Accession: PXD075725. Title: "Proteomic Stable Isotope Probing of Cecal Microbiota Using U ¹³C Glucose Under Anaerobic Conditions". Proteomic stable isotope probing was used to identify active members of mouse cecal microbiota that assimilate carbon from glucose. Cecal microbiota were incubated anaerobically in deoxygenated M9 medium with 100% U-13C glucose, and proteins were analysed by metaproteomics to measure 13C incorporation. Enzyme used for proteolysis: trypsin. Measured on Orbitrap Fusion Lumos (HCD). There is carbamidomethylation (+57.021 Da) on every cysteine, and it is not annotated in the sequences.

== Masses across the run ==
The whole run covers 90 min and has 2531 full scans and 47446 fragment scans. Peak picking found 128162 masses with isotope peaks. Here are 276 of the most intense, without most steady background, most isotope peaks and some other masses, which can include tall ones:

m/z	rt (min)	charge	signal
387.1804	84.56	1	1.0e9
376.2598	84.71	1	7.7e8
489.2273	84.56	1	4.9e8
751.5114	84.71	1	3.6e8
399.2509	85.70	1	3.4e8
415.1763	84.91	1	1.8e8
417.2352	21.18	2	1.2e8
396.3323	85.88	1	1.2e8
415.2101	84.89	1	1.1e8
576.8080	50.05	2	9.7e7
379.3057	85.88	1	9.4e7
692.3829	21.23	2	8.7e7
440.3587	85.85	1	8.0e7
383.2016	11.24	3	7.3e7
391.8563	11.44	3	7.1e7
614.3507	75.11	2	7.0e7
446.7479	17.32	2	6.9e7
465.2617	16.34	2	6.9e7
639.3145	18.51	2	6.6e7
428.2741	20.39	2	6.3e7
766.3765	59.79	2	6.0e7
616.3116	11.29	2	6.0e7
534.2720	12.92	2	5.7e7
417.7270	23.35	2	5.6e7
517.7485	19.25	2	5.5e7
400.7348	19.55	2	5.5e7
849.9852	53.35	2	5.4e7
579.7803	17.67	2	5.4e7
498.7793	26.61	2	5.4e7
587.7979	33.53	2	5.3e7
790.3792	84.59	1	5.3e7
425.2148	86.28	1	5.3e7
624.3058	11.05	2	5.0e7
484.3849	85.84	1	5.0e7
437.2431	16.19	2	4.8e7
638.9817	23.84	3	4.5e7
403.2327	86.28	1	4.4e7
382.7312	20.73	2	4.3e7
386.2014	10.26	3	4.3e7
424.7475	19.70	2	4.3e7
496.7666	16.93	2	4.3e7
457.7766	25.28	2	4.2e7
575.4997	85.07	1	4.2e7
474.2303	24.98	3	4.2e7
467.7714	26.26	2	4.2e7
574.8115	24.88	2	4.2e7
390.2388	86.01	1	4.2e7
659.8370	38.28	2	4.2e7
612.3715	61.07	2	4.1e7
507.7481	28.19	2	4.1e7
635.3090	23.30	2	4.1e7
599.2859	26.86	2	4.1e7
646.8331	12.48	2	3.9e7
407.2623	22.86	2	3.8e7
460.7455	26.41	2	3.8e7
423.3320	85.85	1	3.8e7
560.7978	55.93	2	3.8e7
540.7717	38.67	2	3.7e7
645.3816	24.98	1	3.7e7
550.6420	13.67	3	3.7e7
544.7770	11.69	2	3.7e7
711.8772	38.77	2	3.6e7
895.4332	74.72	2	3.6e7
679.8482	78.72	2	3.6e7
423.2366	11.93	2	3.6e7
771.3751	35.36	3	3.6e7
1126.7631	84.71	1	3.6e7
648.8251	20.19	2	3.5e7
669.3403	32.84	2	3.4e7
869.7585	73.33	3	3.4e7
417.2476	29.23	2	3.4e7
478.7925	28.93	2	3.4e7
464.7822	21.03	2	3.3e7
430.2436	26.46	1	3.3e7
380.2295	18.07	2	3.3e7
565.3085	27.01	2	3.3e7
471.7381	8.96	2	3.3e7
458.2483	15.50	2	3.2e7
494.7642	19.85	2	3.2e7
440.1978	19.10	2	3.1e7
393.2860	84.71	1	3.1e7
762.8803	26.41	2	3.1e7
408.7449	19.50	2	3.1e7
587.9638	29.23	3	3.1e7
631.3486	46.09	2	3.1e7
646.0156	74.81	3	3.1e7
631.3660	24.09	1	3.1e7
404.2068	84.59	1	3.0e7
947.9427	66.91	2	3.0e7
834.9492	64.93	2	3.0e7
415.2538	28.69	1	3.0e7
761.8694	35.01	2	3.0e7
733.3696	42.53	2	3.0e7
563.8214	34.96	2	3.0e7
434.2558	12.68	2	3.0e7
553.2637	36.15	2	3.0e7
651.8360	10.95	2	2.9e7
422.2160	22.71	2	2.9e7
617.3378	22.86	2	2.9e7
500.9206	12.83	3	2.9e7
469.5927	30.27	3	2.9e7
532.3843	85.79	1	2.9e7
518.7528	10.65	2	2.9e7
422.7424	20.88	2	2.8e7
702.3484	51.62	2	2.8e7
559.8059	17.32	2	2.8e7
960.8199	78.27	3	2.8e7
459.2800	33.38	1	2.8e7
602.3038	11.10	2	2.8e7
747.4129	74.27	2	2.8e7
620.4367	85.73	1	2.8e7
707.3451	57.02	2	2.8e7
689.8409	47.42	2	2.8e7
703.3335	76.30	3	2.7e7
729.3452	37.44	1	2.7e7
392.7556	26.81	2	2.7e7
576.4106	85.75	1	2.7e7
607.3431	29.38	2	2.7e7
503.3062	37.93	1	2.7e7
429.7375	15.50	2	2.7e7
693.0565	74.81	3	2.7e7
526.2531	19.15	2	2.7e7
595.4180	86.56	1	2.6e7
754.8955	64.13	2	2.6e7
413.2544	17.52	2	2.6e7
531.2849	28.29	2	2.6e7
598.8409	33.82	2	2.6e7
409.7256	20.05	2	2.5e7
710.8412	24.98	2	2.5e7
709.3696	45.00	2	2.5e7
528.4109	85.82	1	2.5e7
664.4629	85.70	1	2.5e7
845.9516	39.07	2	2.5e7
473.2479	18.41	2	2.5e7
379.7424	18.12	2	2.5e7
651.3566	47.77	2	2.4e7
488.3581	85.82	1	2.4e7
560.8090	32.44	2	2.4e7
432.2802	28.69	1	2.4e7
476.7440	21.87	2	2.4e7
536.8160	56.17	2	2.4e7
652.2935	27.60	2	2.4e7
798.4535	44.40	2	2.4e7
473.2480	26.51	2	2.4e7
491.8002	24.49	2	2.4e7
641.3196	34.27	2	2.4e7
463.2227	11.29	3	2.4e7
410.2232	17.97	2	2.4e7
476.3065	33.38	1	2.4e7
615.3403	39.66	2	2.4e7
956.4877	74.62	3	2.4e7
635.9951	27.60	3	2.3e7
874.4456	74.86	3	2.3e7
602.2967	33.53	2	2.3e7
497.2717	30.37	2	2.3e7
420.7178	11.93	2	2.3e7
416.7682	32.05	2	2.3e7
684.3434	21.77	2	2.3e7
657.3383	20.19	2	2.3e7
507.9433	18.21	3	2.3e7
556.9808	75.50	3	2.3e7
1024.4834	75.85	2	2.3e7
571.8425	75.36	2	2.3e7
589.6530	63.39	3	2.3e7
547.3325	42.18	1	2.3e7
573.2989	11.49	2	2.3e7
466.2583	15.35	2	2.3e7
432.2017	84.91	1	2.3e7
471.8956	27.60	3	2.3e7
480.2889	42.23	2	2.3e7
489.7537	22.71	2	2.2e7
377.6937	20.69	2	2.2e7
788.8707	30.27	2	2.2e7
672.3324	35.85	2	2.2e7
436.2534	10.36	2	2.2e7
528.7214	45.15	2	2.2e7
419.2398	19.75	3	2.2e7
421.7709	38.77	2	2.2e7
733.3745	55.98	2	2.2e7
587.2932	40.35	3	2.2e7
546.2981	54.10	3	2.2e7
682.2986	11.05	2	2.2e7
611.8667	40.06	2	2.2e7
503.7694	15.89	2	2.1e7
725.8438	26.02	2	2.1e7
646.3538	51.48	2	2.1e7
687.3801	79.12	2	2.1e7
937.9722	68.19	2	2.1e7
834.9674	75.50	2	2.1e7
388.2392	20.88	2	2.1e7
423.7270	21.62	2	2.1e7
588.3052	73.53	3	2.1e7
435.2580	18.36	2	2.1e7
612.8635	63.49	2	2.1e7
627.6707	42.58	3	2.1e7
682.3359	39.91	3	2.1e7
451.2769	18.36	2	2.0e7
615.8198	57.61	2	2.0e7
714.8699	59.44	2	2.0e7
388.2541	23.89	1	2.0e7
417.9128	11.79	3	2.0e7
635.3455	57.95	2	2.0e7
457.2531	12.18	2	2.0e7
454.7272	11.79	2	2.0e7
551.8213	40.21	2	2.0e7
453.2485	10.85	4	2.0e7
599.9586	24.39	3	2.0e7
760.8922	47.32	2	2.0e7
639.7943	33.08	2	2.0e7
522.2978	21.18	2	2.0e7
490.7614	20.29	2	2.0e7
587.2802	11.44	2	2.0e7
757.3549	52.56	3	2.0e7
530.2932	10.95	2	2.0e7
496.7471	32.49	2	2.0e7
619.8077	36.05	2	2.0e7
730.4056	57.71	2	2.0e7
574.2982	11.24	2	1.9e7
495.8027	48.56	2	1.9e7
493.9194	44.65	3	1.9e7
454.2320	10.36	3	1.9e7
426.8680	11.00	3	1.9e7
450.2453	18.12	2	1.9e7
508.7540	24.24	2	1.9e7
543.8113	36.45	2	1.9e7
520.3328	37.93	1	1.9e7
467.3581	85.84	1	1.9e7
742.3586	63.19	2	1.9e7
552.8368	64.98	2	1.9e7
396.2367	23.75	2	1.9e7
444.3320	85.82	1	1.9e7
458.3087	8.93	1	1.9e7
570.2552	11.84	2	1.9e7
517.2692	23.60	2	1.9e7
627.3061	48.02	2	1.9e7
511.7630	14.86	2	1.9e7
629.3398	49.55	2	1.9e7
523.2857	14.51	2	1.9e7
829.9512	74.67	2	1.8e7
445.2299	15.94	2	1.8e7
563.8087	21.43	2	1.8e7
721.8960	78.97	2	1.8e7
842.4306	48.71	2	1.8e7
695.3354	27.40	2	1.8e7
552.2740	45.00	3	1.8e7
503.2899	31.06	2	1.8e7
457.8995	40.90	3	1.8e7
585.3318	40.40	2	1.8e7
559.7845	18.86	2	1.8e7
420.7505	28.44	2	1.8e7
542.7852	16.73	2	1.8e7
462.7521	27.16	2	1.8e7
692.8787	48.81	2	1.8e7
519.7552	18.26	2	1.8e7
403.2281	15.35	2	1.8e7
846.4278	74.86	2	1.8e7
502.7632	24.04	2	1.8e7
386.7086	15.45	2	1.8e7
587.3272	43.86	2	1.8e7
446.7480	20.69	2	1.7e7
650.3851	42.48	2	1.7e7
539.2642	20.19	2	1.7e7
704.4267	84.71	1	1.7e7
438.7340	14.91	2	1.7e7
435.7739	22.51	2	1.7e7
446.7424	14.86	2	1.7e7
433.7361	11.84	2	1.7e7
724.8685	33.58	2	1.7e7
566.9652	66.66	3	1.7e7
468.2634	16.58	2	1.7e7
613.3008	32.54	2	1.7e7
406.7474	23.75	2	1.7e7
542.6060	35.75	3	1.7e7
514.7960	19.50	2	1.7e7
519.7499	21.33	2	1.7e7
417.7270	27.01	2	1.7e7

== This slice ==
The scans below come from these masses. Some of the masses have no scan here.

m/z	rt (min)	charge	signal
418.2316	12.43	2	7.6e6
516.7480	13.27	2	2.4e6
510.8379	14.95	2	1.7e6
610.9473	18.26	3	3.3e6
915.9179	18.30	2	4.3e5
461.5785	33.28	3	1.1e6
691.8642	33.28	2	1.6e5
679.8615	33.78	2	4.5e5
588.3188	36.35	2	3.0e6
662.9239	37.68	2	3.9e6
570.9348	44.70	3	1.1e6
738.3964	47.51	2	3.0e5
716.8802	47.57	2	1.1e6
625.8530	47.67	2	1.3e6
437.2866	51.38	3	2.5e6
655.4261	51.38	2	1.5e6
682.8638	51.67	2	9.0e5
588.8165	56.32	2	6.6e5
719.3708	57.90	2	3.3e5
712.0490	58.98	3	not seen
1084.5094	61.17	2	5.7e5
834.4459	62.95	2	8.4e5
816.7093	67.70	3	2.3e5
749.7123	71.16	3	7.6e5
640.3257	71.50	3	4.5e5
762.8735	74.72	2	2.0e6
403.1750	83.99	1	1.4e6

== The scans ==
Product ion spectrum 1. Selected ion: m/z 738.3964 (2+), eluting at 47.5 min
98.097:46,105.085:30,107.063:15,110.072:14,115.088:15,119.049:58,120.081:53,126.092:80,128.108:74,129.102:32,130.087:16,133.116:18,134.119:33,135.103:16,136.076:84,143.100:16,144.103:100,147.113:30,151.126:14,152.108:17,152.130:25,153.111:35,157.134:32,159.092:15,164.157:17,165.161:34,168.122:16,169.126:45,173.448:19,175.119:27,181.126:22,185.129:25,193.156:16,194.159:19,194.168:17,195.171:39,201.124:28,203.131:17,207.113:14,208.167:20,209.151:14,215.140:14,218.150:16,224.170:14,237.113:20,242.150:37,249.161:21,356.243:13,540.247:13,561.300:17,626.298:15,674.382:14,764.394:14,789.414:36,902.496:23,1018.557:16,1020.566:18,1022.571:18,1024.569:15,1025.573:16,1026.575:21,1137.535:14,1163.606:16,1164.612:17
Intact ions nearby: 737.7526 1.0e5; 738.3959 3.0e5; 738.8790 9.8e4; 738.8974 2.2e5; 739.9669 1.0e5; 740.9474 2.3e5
Peptide matches: unidentified

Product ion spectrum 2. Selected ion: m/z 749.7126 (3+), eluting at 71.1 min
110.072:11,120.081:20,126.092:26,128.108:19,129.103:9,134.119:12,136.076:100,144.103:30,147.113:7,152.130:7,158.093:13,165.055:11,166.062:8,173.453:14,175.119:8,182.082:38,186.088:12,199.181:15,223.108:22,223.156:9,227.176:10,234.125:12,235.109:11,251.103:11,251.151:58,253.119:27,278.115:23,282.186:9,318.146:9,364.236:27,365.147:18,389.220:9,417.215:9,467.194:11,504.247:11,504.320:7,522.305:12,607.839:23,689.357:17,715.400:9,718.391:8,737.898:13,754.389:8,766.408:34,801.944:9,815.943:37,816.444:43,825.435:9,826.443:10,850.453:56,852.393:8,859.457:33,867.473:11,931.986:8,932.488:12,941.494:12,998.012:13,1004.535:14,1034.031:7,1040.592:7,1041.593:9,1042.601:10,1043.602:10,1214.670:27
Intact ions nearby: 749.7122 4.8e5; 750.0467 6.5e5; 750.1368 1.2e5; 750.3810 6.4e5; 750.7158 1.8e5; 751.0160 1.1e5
Peptide matches:
1. LHLFENIHPIPYGVSYNAY 99%
Fragment matches: 110.072 imm H, 120.081 imm F, 136.076 imm Y, 158.093 NA-CO internal, 182.082 y1, 186.088 NA internal, 223.108 SY-CO internal, 223.156 a2, 235.109 y2-H2O, 251.103 SY internal, 251.151 b2, 253.119 y2, 278.115 YN internal, 318.146 PYG internal, 364.236 b3, 365.147 SYN internal, 417.215 PYGV internal, 504.247 LFEN internal, 607.839 b10(2+), 737.898 b12(2+), 754.389 b6, 766.408 b13(2+), 815.943 b14(2+), 816.444 b14(2+) 13C, 850.453 b7-NH3, 859.457 b15(2+), 867.473 b7, 931.986 b16-H2O(2+), 932.488 b16-H2O(2+) 13C, 998.012 b17(2+), 1004.535 b8, 1214.670 b10

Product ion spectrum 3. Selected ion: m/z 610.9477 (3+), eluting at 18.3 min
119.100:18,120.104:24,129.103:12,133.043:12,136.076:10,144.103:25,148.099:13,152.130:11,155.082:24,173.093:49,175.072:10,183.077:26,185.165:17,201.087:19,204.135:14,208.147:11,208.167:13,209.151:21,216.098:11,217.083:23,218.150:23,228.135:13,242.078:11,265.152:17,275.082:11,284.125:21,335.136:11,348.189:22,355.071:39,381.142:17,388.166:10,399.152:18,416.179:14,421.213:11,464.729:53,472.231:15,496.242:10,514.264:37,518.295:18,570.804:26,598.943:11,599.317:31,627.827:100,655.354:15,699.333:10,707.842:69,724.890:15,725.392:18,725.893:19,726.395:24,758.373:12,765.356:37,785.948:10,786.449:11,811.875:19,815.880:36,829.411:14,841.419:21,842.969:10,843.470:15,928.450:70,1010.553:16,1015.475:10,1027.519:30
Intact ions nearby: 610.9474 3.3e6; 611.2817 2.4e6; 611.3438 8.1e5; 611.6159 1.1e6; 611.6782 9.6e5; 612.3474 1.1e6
Peptide matches:
1. EATDCGGLVSGEHGIGSGK 99%
Fragment matches: 129.103 y1-H2O, 133.043 imm C(cam), 173.093 a2, 183.077 b2-H2O, 201.087 b2, 204.135 y2, 217.083 TD internal, 228.135 GGL internal, 275.082 CGG internal, 284.125 b3-H2O, 348.189 y4, 388.166 CGGL internal, 399.152 b4-H2O, 421.213 y9(2+), 464.729 y10(2+), 514.264 y11(2+), 518.295 y6, 570.804 y12(2+), 599.317 y13(2+), 627.827 y14(2+), 655.354 y7, 699.333 y15-NH3(2+), 707.842 y15(2+), 765.356 y16(2+), 815.880 y17(2+), 841.419 y9, 928.450 y10, 1027.519 y11

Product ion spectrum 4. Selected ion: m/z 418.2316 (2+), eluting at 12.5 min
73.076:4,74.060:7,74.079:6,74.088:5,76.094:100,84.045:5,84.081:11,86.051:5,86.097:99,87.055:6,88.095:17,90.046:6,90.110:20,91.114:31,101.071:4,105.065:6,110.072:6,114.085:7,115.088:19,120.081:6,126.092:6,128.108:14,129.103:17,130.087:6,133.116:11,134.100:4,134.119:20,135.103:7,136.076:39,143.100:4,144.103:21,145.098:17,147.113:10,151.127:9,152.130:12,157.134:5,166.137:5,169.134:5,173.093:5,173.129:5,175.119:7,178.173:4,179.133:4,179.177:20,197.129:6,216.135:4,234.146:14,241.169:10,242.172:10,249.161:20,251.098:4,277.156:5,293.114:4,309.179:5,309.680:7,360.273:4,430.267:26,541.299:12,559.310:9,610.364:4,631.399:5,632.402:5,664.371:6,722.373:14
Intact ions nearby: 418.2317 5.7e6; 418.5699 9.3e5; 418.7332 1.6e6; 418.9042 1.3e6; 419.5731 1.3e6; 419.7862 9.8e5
Peptide matches:
1. IYEPVSK 85%
2. something unlisted 15%
Fragment matches: 84.045 imm E-H2O, 84.081 imm K-NH3, 86.097 imm L/I, 129.103 y1-H2O, 130.087 y1-NH3, 136.076 imm Y, 147.113 y1, 216.135 y2-H2O, 234.146 y2, 249.161 a2, 277.156 b2, 430.267 y4, 541.299 y5-H2O, 559.310 y5, 722.373 y6

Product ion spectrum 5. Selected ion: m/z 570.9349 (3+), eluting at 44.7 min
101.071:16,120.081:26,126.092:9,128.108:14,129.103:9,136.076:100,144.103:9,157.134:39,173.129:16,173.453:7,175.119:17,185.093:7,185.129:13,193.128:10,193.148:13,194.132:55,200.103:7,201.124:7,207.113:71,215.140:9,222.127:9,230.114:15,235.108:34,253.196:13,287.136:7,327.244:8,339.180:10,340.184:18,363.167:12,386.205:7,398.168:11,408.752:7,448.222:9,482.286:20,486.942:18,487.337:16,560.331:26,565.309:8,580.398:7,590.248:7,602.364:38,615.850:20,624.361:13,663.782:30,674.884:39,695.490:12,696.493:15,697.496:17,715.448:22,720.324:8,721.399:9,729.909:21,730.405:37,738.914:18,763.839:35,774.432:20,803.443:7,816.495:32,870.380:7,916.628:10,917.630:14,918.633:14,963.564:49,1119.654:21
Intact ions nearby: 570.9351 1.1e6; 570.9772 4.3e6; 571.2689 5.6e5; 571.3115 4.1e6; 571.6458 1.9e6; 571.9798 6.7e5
Peptide matches:
1. ALSIFGDHSDVYACR 85%
2. something unlisted 15%
Fragment matches: 120.081 imm F, 136.076 imm Y, 157.134 a2, 175.119 y1, 185.129 b2, 590.248 y10(2+), 663.782 y11(2+), 720.324 y12(2+), 763.839 y13(2+), 870.380 y7

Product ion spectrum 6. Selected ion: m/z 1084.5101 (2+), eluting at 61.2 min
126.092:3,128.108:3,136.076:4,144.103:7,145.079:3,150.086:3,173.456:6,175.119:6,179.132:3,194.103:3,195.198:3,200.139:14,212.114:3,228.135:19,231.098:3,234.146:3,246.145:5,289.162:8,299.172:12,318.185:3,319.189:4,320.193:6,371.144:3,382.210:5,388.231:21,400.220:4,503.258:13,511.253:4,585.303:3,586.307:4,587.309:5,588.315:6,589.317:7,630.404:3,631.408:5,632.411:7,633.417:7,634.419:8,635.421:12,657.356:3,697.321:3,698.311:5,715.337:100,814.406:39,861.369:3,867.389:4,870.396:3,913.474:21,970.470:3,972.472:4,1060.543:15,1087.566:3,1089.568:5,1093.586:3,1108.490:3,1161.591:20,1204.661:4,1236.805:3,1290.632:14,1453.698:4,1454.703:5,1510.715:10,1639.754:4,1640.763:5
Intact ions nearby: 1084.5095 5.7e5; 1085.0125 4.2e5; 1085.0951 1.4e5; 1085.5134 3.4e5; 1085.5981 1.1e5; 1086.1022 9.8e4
Peptide matches:
1. TLANEEGYESFVIPDDVGGR 90%
2. TLANEEGYESFIVPDDVGGR 10%
Two adjacent residues could be the other way round.
Fragment matches (first sequence): 136.076 imm Y, 175.119 y1, 289.162 y3, 299.172 LAN internal, 382.210 b4-H2O, 388.231 y4, 400.220 b4, 503.258 y5, 511.253 b5-H2O, 697.321 b7-H2O, 861.369 b8-NH3, 1161.591 y11, 1290.632 y12, 1453.698 b13, 1454.703 b13 13C, 1510.715 y14, 1639.754 y15, 1640.763 y15 13C

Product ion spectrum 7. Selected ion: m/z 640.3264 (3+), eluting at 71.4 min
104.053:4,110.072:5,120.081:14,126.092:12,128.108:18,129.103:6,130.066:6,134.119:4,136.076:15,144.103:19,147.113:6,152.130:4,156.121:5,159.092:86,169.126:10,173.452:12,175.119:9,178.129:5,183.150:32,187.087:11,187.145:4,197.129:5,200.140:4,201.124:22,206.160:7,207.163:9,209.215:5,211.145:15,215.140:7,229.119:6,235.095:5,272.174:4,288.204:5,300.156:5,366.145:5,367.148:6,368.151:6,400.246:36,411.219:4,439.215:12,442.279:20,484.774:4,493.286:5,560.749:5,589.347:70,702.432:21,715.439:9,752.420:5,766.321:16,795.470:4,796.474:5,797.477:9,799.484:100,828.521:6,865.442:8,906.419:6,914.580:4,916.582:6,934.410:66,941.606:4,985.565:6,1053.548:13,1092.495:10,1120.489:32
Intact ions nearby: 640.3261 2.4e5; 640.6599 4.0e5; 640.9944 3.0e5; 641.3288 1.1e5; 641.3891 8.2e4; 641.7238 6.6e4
Peptide matches:
1. MGIHPDDPAWPIFGLPR 99%
Fragment matches: 104.053 imm M, 110.072 imm H, 120.081 imm F, 159.092 imm W, 175.119 y1, 183.150 PI-CO internal, 211.145 PI internal, 272.174 y2, 400.246 y7(2+), 411.219 a4, 439.215 b4, 442.279 y4, 484.774 y8-NH3(2+), 493.286 y8(2+), 560.749 b10(2+), 589.347 y5, 702.432 y6, 766.321 b7, 799.484 y7, 906.419 a9, 934.410 b9, 985.565 y8, 1092.495 a10, 1120.489 b10

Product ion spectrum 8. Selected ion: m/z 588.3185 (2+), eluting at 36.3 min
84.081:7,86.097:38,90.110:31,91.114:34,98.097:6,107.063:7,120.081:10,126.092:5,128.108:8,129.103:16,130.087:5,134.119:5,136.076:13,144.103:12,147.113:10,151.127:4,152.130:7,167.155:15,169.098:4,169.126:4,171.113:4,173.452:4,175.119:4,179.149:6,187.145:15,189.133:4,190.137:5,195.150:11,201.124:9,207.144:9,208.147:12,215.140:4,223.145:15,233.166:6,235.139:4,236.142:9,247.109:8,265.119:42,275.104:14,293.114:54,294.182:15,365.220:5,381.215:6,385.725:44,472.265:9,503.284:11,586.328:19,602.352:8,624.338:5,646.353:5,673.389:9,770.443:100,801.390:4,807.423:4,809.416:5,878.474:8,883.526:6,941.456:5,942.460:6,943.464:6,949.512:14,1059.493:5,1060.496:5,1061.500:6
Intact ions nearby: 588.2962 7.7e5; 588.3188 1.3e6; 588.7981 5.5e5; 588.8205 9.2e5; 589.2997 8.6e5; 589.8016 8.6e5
Peptide matches:
1. EYIPAVGEGIK 99%
Fragment matches: 84.081 imm K-NH3, 86.097 imm L/I, 129.103 y1-H2O, 130.087 y1-NH3, 136.076 imm Y, 147.113 y1, 169.098 PA internal, 171.113 AV internal, 265.119 a2, 275.104 b2-H2O, 293.114 b2, 385.725 y8(2+), 503.284 y5, 602.352 y6, 673.389 y7, 770.443 y8, 883.526 y9

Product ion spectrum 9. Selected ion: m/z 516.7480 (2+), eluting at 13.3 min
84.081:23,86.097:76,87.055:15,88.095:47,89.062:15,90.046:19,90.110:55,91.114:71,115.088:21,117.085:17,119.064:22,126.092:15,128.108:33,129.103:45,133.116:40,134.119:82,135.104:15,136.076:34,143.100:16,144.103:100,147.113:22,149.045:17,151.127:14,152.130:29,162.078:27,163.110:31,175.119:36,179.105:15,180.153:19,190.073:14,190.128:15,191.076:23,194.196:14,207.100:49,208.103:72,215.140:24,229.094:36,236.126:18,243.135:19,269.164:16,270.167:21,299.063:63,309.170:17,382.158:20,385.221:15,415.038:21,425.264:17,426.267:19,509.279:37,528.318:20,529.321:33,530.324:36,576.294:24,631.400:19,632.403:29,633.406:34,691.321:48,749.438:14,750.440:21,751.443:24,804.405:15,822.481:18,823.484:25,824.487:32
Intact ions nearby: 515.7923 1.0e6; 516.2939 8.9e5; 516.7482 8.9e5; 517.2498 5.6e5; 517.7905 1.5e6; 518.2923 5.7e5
Peptide matches:
1. NNIDAAMQR 90%
Fragment matches: 86.097 imm L/I, 87.055 a1, 175.119 y1, 229.094 b2, 576.294 y5, 691.321 y6, 804.405 y7

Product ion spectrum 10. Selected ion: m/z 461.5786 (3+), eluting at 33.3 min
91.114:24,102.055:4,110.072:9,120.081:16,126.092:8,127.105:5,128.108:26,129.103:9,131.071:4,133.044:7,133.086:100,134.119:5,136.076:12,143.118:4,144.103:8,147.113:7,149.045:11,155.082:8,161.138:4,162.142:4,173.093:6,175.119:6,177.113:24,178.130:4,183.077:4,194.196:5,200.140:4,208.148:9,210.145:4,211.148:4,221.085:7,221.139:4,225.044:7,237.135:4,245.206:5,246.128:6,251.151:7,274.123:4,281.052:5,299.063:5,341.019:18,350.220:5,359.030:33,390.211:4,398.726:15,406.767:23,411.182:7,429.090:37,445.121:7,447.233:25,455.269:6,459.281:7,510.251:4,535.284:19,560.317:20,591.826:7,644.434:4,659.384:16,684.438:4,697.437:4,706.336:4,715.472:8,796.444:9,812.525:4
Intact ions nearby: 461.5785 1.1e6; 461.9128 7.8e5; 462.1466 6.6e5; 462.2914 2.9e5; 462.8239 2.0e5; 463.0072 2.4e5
Peptide matches:
1. EALCIHVLGGTGR 99%
Fragment matches: 102.055 a1, 110.072 imm H, 133.044 imm C(cam), 173.093 a2, 175.119 y1, 183.077 b2-H2O, 350.220 IHV internal, 390.211 y4, 398.726 y8(2+), 411.182 CIH internal, 447.233 y5, 455.269 y9(2+), 510.251 CIHV internal, 535.284 y10(2+), 560.317 y6, 591.826 y11(2+), 659.384 y7, 706.336 b6-H2O, 796.444 y8

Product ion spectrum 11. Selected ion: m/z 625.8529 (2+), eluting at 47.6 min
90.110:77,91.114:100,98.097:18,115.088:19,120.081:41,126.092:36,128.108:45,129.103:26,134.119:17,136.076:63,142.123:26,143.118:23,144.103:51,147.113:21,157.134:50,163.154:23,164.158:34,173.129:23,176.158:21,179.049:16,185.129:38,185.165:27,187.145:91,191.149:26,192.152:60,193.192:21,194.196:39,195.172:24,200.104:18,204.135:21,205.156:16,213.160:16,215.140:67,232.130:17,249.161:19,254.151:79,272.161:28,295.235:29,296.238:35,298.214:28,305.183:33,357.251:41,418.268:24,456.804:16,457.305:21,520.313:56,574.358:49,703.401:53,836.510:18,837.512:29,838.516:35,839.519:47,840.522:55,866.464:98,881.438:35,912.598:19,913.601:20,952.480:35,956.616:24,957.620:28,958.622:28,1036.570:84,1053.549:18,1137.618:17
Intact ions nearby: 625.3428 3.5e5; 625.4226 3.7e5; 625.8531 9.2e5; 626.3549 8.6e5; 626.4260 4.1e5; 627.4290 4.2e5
Peptide matches:
1. LTGLYEGVLTGK 99%
Fragment matches: 129.103 y1-H2O, 136.076 imm Y, 147.113 y1, 187.145 a2, 204.135 y2, 215.140 b2, 254.151 b3-H2O, 272.161 b3, 305.183 y3, 418.268 y4, 574.358 y6, 703.401 y7, 866.464 y8, 1036.570 y10, 1137.618 y11

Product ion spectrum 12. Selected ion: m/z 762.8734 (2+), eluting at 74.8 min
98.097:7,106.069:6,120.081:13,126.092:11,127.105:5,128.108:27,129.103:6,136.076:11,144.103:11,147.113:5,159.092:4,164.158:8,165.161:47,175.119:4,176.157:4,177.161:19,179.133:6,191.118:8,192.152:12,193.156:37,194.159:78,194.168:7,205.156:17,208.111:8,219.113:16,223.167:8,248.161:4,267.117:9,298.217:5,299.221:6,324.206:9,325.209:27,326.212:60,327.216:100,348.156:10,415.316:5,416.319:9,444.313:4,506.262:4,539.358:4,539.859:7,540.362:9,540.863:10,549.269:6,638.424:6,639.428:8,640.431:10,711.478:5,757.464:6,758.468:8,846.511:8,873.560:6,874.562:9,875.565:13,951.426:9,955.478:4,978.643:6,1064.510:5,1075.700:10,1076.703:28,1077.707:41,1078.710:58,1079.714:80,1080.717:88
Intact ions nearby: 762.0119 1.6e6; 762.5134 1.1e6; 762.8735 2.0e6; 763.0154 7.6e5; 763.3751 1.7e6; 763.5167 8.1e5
Peptide matches:
1. FAELLGDMVWDTK 90%
Fragment matches: 120.081 imm F, 129.103 y1-H2O, 147.113 y1, 159.092 imm W, 191.118 a2, 219.113 b2, 248.161 y2, 348.156 b3, 549.269 y4, 951.426 y8, 1064.510 y9

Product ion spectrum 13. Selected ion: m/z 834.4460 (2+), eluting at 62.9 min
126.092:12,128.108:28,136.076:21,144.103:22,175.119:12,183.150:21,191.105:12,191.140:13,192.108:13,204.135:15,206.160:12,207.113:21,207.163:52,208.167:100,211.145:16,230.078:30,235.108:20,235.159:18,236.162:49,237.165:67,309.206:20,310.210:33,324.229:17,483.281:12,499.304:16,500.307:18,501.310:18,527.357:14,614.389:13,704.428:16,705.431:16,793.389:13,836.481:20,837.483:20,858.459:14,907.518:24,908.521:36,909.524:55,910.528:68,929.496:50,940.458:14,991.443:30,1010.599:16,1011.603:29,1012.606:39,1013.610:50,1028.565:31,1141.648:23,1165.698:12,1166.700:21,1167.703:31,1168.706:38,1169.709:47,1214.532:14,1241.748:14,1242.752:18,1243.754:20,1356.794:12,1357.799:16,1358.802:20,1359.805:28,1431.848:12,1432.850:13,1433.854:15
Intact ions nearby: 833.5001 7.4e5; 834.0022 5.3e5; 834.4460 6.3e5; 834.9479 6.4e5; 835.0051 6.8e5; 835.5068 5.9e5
Peptide matches:
1. NDSPILVAEDSPLLGK 90%
Fragment matches: 204.135 y2, 230.078 b2, 527.357 y5, 614.389 y6, 858.459 y8, 929.496 y9, 1028.565 y10, 1141.648 y11

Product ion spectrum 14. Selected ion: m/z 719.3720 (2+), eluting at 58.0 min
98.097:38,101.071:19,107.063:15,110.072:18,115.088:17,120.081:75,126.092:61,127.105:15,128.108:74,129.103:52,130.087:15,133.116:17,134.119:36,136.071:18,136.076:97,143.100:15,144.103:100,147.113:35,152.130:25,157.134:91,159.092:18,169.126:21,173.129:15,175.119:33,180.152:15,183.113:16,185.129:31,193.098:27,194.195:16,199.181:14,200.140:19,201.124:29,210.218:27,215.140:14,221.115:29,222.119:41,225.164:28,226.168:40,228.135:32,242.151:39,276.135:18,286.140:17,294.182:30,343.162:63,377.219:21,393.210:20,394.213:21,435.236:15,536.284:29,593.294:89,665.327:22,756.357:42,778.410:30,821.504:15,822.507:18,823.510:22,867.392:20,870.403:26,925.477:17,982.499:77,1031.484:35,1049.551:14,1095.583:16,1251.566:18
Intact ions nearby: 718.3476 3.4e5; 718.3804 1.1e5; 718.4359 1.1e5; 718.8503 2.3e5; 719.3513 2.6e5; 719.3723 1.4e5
Peptide matches:
1. INDLGFIETPYR 99%
Fragment matches: 120.081 imm F, 136.076 imm Y, 175.119 y1, 200.140 a2, 228.135 b2, 286.140 DLG internal, 343.162 b3, 435.236 y3, 536.284 y4, 665.327 y5, 778.410 y6, 925.477 y7, 982.499 y8, 1095.583 y9

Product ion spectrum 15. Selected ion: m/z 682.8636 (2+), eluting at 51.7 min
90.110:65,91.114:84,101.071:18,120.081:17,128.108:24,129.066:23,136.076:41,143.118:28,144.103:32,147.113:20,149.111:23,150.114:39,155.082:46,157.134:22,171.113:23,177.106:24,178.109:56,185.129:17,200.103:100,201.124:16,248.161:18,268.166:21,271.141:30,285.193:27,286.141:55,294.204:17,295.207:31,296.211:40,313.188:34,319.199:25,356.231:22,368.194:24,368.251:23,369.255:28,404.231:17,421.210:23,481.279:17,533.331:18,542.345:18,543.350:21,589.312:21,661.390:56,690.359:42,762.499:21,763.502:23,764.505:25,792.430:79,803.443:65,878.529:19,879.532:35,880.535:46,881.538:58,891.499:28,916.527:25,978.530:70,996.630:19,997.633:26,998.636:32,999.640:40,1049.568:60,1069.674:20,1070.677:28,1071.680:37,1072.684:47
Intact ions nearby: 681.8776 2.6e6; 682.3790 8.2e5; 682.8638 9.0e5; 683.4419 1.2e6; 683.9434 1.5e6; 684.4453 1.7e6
Peptide matches:
1. VADYIITGQWAK 99%
Fragment matches: 101.071 imm Q, 136.076 imm Y, 143.118 a2, 147.113 y1, 171.113 b2, 201.124 y2-NH3, 286.141 b3, 404.231 y3, 589.312 y5, 690.359 y6, 803.443 y7, 916.527 y8

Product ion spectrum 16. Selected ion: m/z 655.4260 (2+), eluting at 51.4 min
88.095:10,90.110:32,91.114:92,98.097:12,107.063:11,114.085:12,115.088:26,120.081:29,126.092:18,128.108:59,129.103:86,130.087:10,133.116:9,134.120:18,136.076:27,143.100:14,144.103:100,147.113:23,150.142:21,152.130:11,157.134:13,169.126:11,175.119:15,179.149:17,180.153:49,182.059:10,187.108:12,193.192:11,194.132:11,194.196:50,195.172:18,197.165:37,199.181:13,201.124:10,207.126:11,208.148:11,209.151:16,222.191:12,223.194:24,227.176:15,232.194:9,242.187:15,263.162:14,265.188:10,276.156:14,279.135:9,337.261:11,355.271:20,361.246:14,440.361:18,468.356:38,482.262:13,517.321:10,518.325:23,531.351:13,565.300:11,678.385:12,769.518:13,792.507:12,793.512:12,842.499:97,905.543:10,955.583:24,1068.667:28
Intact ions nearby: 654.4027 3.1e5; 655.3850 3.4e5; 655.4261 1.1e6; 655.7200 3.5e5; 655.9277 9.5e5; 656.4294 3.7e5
Peptide matches:
1. KILLPVDAVTIK 99%
Fragment matches: 129.103 y1-H2O, 130.087 y1-NH3, 147.113 y1, 242.187 b2, 337.261 b3-H2O, 355.271 b3, 361.246 y3, 440.361 a4, 468.356 b4, 482.262 PVDAV internal, 517.321 b10-NH3(2+), 531.351 y5, 842.499 y8, 955.583 y9, 1068.667 y10

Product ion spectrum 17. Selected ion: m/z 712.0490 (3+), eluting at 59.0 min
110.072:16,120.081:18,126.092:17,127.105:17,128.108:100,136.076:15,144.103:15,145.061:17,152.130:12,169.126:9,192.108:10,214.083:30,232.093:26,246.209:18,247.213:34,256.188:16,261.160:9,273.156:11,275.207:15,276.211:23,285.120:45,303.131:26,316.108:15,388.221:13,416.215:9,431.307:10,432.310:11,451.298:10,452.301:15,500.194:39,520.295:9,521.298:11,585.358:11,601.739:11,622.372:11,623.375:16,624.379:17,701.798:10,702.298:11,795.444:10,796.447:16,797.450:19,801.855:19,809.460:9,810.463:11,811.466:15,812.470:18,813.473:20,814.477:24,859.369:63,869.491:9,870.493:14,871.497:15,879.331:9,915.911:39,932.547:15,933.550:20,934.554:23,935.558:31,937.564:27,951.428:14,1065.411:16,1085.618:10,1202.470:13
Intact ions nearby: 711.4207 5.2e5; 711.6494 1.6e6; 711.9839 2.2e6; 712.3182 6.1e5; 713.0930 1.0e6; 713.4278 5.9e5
Peptide matches: none found

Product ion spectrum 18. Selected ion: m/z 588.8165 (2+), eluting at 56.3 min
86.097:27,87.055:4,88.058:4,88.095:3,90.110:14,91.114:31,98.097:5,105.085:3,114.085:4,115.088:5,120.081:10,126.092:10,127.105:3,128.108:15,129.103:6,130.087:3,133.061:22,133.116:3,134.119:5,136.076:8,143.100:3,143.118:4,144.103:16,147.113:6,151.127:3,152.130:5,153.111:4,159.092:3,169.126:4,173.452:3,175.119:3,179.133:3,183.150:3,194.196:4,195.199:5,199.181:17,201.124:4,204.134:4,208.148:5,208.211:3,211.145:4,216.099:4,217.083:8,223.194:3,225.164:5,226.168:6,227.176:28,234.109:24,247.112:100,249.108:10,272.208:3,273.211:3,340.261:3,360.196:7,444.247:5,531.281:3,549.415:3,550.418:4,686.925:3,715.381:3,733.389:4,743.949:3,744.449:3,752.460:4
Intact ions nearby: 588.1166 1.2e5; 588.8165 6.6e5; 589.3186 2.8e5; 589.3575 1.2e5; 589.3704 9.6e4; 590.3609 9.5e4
Peptide matches:
1. LLGSFQSPITN 99%
Fragment matches: 86.097 imm L/I, 87.055 imm N, 120.081 imm F, 133.061 y1, 199.181 a2, 216.099 y2-H2O, 217.083 y2-NH3, 227.176 b2, 234.109 y2, 444.247 y4, 531.281 y5, 715.381 b7-H2O, 733.389 b7

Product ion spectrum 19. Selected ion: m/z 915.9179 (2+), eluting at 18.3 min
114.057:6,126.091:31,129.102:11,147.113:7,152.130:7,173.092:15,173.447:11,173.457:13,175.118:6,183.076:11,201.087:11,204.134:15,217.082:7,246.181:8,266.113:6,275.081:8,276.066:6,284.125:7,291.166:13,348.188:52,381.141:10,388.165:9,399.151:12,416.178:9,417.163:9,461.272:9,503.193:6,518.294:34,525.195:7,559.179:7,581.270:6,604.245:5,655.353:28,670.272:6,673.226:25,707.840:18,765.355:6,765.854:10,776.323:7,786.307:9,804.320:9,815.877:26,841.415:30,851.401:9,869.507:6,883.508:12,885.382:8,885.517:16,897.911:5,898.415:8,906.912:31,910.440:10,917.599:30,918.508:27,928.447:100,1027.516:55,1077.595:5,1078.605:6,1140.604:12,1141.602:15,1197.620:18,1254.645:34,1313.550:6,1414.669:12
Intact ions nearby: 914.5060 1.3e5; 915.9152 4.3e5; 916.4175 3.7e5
The same neutral mass as scan 3, in a different charge state and at about the same time. Recurring here: scan 3's y6, y7, y9, y10, y11, y15(2+), y16(2+) and y17(2+).
Peptide matches:
1. EATDCGGLVSGEHGIGSGK 99%
Fragment matches: 129.102 y1-H2O, 147.113 y1, 173.092 a2, 183.076 b2-H2O, 201.087 b2, 204.134 y2, 217.082 TD internal, 275.081 CGG internal, 276.066 DC internal, 284.125 b3-H2O, 291.166 y3, 348.188 y4, 388.165 CGGL internal, 399.151 b4-H2O, 417.163 b4, 461.272 y5, 518.294 y6, 559.179 b5-H2O, 655.353 y7, 673.226 b7-H2O, 707.840 y15(2+), 765.355 y16(2+), 765.854 y16(2+) 13C, 776.323 a8, 786.307 b8-H2O, 804.320 b8, 815.877 y17(2+), 841.415 y9, 851.401 y18(2+), 885.382 b9-H2O, 906.912 precursor-H2O(2+), 910.440 y10-H2O, 928.447 y10, 1027.516 y11, 1140.604 y12, 1141.602 y12 13C, 1197.620 y13, 1254.645 y14, 1313.550 b13, 1414.669 y15

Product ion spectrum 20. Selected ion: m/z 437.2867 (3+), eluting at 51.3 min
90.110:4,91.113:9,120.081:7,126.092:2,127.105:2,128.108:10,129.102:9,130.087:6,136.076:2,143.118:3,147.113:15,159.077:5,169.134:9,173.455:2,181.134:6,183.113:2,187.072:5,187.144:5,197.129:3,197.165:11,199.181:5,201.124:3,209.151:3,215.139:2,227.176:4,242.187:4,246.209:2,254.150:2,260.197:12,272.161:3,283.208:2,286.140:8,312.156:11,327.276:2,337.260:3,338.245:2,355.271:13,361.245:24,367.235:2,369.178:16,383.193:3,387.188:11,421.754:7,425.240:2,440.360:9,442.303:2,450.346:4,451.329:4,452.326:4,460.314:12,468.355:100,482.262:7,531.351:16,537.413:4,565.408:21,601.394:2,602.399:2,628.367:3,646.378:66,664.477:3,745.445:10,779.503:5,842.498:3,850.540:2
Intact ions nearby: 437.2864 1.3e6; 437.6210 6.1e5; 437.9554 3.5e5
The same neutral mass as scan 16, in a different charge state and at about the same time. Shared peaks include that scan's b2, b3, b4, y1, y3, y5 and y8.
Peptide matches:
1. KILLPVDAVTIK 99%
Fragment matches: 129.102 y1-H2O, 130.087 y1-NH3, 147.113 y1, 159.077 DA-CO internal, 169.134 b3-H2O(2+), 183.113 VT-H2O internal, 187.072 DA internal, 187.144 TI-CO internal, 197.129 PV internal, 199.181 IL-CO internal, 201.124 VT internal, 215.139 TI internal, 227.176 IL internal, 242.187 b2, 254.150 AVT-H2O internal, 260.197 y2, 272.161 AVT internal, 283.208 b5(2+), 286.140 VDA internal, 312.156 PVD internal, 327.276 a3, 337.260 b3-H2O, 338.245 b3-NH3, 355.271 b3, 361.245 y3, 383.193 PVDA internal, 387.188 DAVT internal, 421.754 y8(2+), 425.240 LPVD internal, 440.360 a4, 442.303 y4-H2O, 450.346 b4-H2O, 451.329 b4-NH3, 460.314 y4, 468.355 b4, 482.262 PVDAV internal, 531.351 y5, 537.413 a5, 565.408 b5, 628.367 y6-H2O, 646.378 y6, 664.477 b6, 745.445 y7, 779.503 b7, 842.498 y8, 850.540 b8

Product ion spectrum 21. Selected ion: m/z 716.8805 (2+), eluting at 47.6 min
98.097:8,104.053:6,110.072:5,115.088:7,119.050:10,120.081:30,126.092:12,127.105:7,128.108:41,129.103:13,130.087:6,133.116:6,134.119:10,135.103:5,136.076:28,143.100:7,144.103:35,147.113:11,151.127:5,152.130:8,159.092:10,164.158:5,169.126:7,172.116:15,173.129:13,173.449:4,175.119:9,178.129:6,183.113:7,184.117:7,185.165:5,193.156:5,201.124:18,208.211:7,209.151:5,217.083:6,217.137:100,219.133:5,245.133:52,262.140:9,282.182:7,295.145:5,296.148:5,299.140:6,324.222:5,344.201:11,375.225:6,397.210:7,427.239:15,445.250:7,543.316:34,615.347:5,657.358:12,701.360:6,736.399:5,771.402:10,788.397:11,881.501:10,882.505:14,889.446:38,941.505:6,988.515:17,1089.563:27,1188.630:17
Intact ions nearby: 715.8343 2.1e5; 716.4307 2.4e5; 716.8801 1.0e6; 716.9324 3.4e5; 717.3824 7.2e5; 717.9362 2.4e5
Peptide matches:
1. MIVTVTMNPAIDK 99%
Fragment matches: 104.053 imm M, 129.103 y1-H2O, 130.087 y1-NH3, 147.113 y1, 173.129 VT-CO internal, 183.113 VT-H2O internal, 201.124 VT internal, 217.137 a2, 245.133 b2, 262.140 y2, 282.182 PAI internal, 344.201 b3, 375.225 y3, 397.210 PAID internal, 427.239 b4-H2O, 445.250 b4, 543.316 y5, 657.358 y6, 788.397 y7, 889.446 y8, 988.515 y9, 1089.563 y10, 1188.630 y11

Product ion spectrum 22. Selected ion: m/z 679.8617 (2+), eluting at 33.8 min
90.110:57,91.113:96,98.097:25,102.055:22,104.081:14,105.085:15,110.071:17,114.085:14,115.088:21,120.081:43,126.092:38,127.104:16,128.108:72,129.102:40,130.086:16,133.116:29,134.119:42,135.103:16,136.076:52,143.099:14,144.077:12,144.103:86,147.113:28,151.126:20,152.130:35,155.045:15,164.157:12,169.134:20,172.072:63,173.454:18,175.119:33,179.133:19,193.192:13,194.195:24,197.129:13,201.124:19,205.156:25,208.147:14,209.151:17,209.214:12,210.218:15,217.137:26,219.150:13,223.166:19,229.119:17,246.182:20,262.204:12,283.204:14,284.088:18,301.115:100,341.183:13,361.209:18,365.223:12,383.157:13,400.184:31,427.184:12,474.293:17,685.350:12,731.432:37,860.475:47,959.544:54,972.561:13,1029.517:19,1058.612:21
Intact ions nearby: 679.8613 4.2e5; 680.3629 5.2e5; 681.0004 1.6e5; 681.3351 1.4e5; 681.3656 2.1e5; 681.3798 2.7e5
Peptide matches:
1. NGEVVEGTVIDVK 99%
Fragment matches: 102.055 imm E, 129.102 y1-H2O, 130.086 y1-NH3, 144.077 a2, 147.113 y1, 155.045 b2-NH3, 172.072 b2, 246.182 y2, 284.088 b3-NH3, 301.115 b3, 361.209 y3, 383.157 b4-NH3, 400.184 b4, 474.293 y4, 731.432 y7, 860.475 y8, 959.544 y9, 1058.612 y10

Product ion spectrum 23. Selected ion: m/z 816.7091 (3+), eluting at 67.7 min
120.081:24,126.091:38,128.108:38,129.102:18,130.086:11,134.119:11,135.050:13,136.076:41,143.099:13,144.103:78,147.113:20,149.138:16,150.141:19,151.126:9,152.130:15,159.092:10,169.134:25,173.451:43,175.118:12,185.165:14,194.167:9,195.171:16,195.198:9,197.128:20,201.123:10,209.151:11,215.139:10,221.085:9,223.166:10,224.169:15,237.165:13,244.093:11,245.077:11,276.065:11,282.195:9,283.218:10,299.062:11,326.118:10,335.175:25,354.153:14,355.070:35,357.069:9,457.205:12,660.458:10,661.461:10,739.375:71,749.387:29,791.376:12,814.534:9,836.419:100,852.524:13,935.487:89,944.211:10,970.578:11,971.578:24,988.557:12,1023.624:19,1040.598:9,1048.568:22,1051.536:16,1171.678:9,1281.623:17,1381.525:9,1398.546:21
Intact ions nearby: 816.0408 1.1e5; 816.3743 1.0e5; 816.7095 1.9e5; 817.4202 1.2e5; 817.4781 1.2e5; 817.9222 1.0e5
Peptide matches:
1. AAANESFGYNEDEIVSSDIVGMK selected as M+2 90%
Fragment matches: 120.081 imm F, 129.102 y1-H2O, 130.086 y1-NH3, 136.076 imm Y, 147.113 y1, 335.175 y3, 457.205 b5, 749.387 y7, 836.419 y8, 935.487 y9, 1048.568 y10, 1381.525 b13-NH3, 1398.546 b13

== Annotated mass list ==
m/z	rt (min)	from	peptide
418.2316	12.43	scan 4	IYEPVSK
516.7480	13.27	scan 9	NNIDAAMQR
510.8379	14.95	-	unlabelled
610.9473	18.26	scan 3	EATDCGGLVSGEHGIGSGK
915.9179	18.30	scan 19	EATDCGGLVSGEHGIGSGK
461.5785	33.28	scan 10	EALCIHVLGGTGR
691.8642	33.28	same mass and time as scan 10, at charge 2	EALCIHVLGGTGR
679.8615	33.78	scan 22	NGEVVEGTVIDVK
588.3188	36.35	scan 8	EYIPAVGEGIK
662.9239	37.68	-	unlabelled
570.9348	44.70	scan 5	ALSIFGDHSDVYACR
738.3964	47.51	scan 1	unlabelled
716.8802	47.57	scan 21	MIVTVTMNPAIDK
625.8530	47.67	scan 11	LTGLYEGVLTGK
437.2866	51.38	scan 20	KILLPVDAVTIK
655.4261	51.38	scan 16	KILLPVDAVTIK
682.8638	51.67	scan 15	VADYIITGQWAK
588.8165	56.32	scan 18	LLGSFQSPITN
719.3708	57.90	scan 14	INDLGFIETPYR
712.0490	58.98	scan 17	unlabelled
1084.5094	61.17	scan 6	TLANEEGYESFVIPDDVGGR
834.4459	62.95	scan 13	NDSPILVAEDSPLLGK
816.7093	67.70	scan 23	AAANESFGYNEDEIVSSDIVGMK selected as M+2
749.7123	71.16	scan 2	LHLFENIHPIPYGVSYNAY
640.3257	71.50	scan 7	MGIHPDDPAWPIFGLPR
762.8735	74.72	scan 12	FAELLGDMVWDTK
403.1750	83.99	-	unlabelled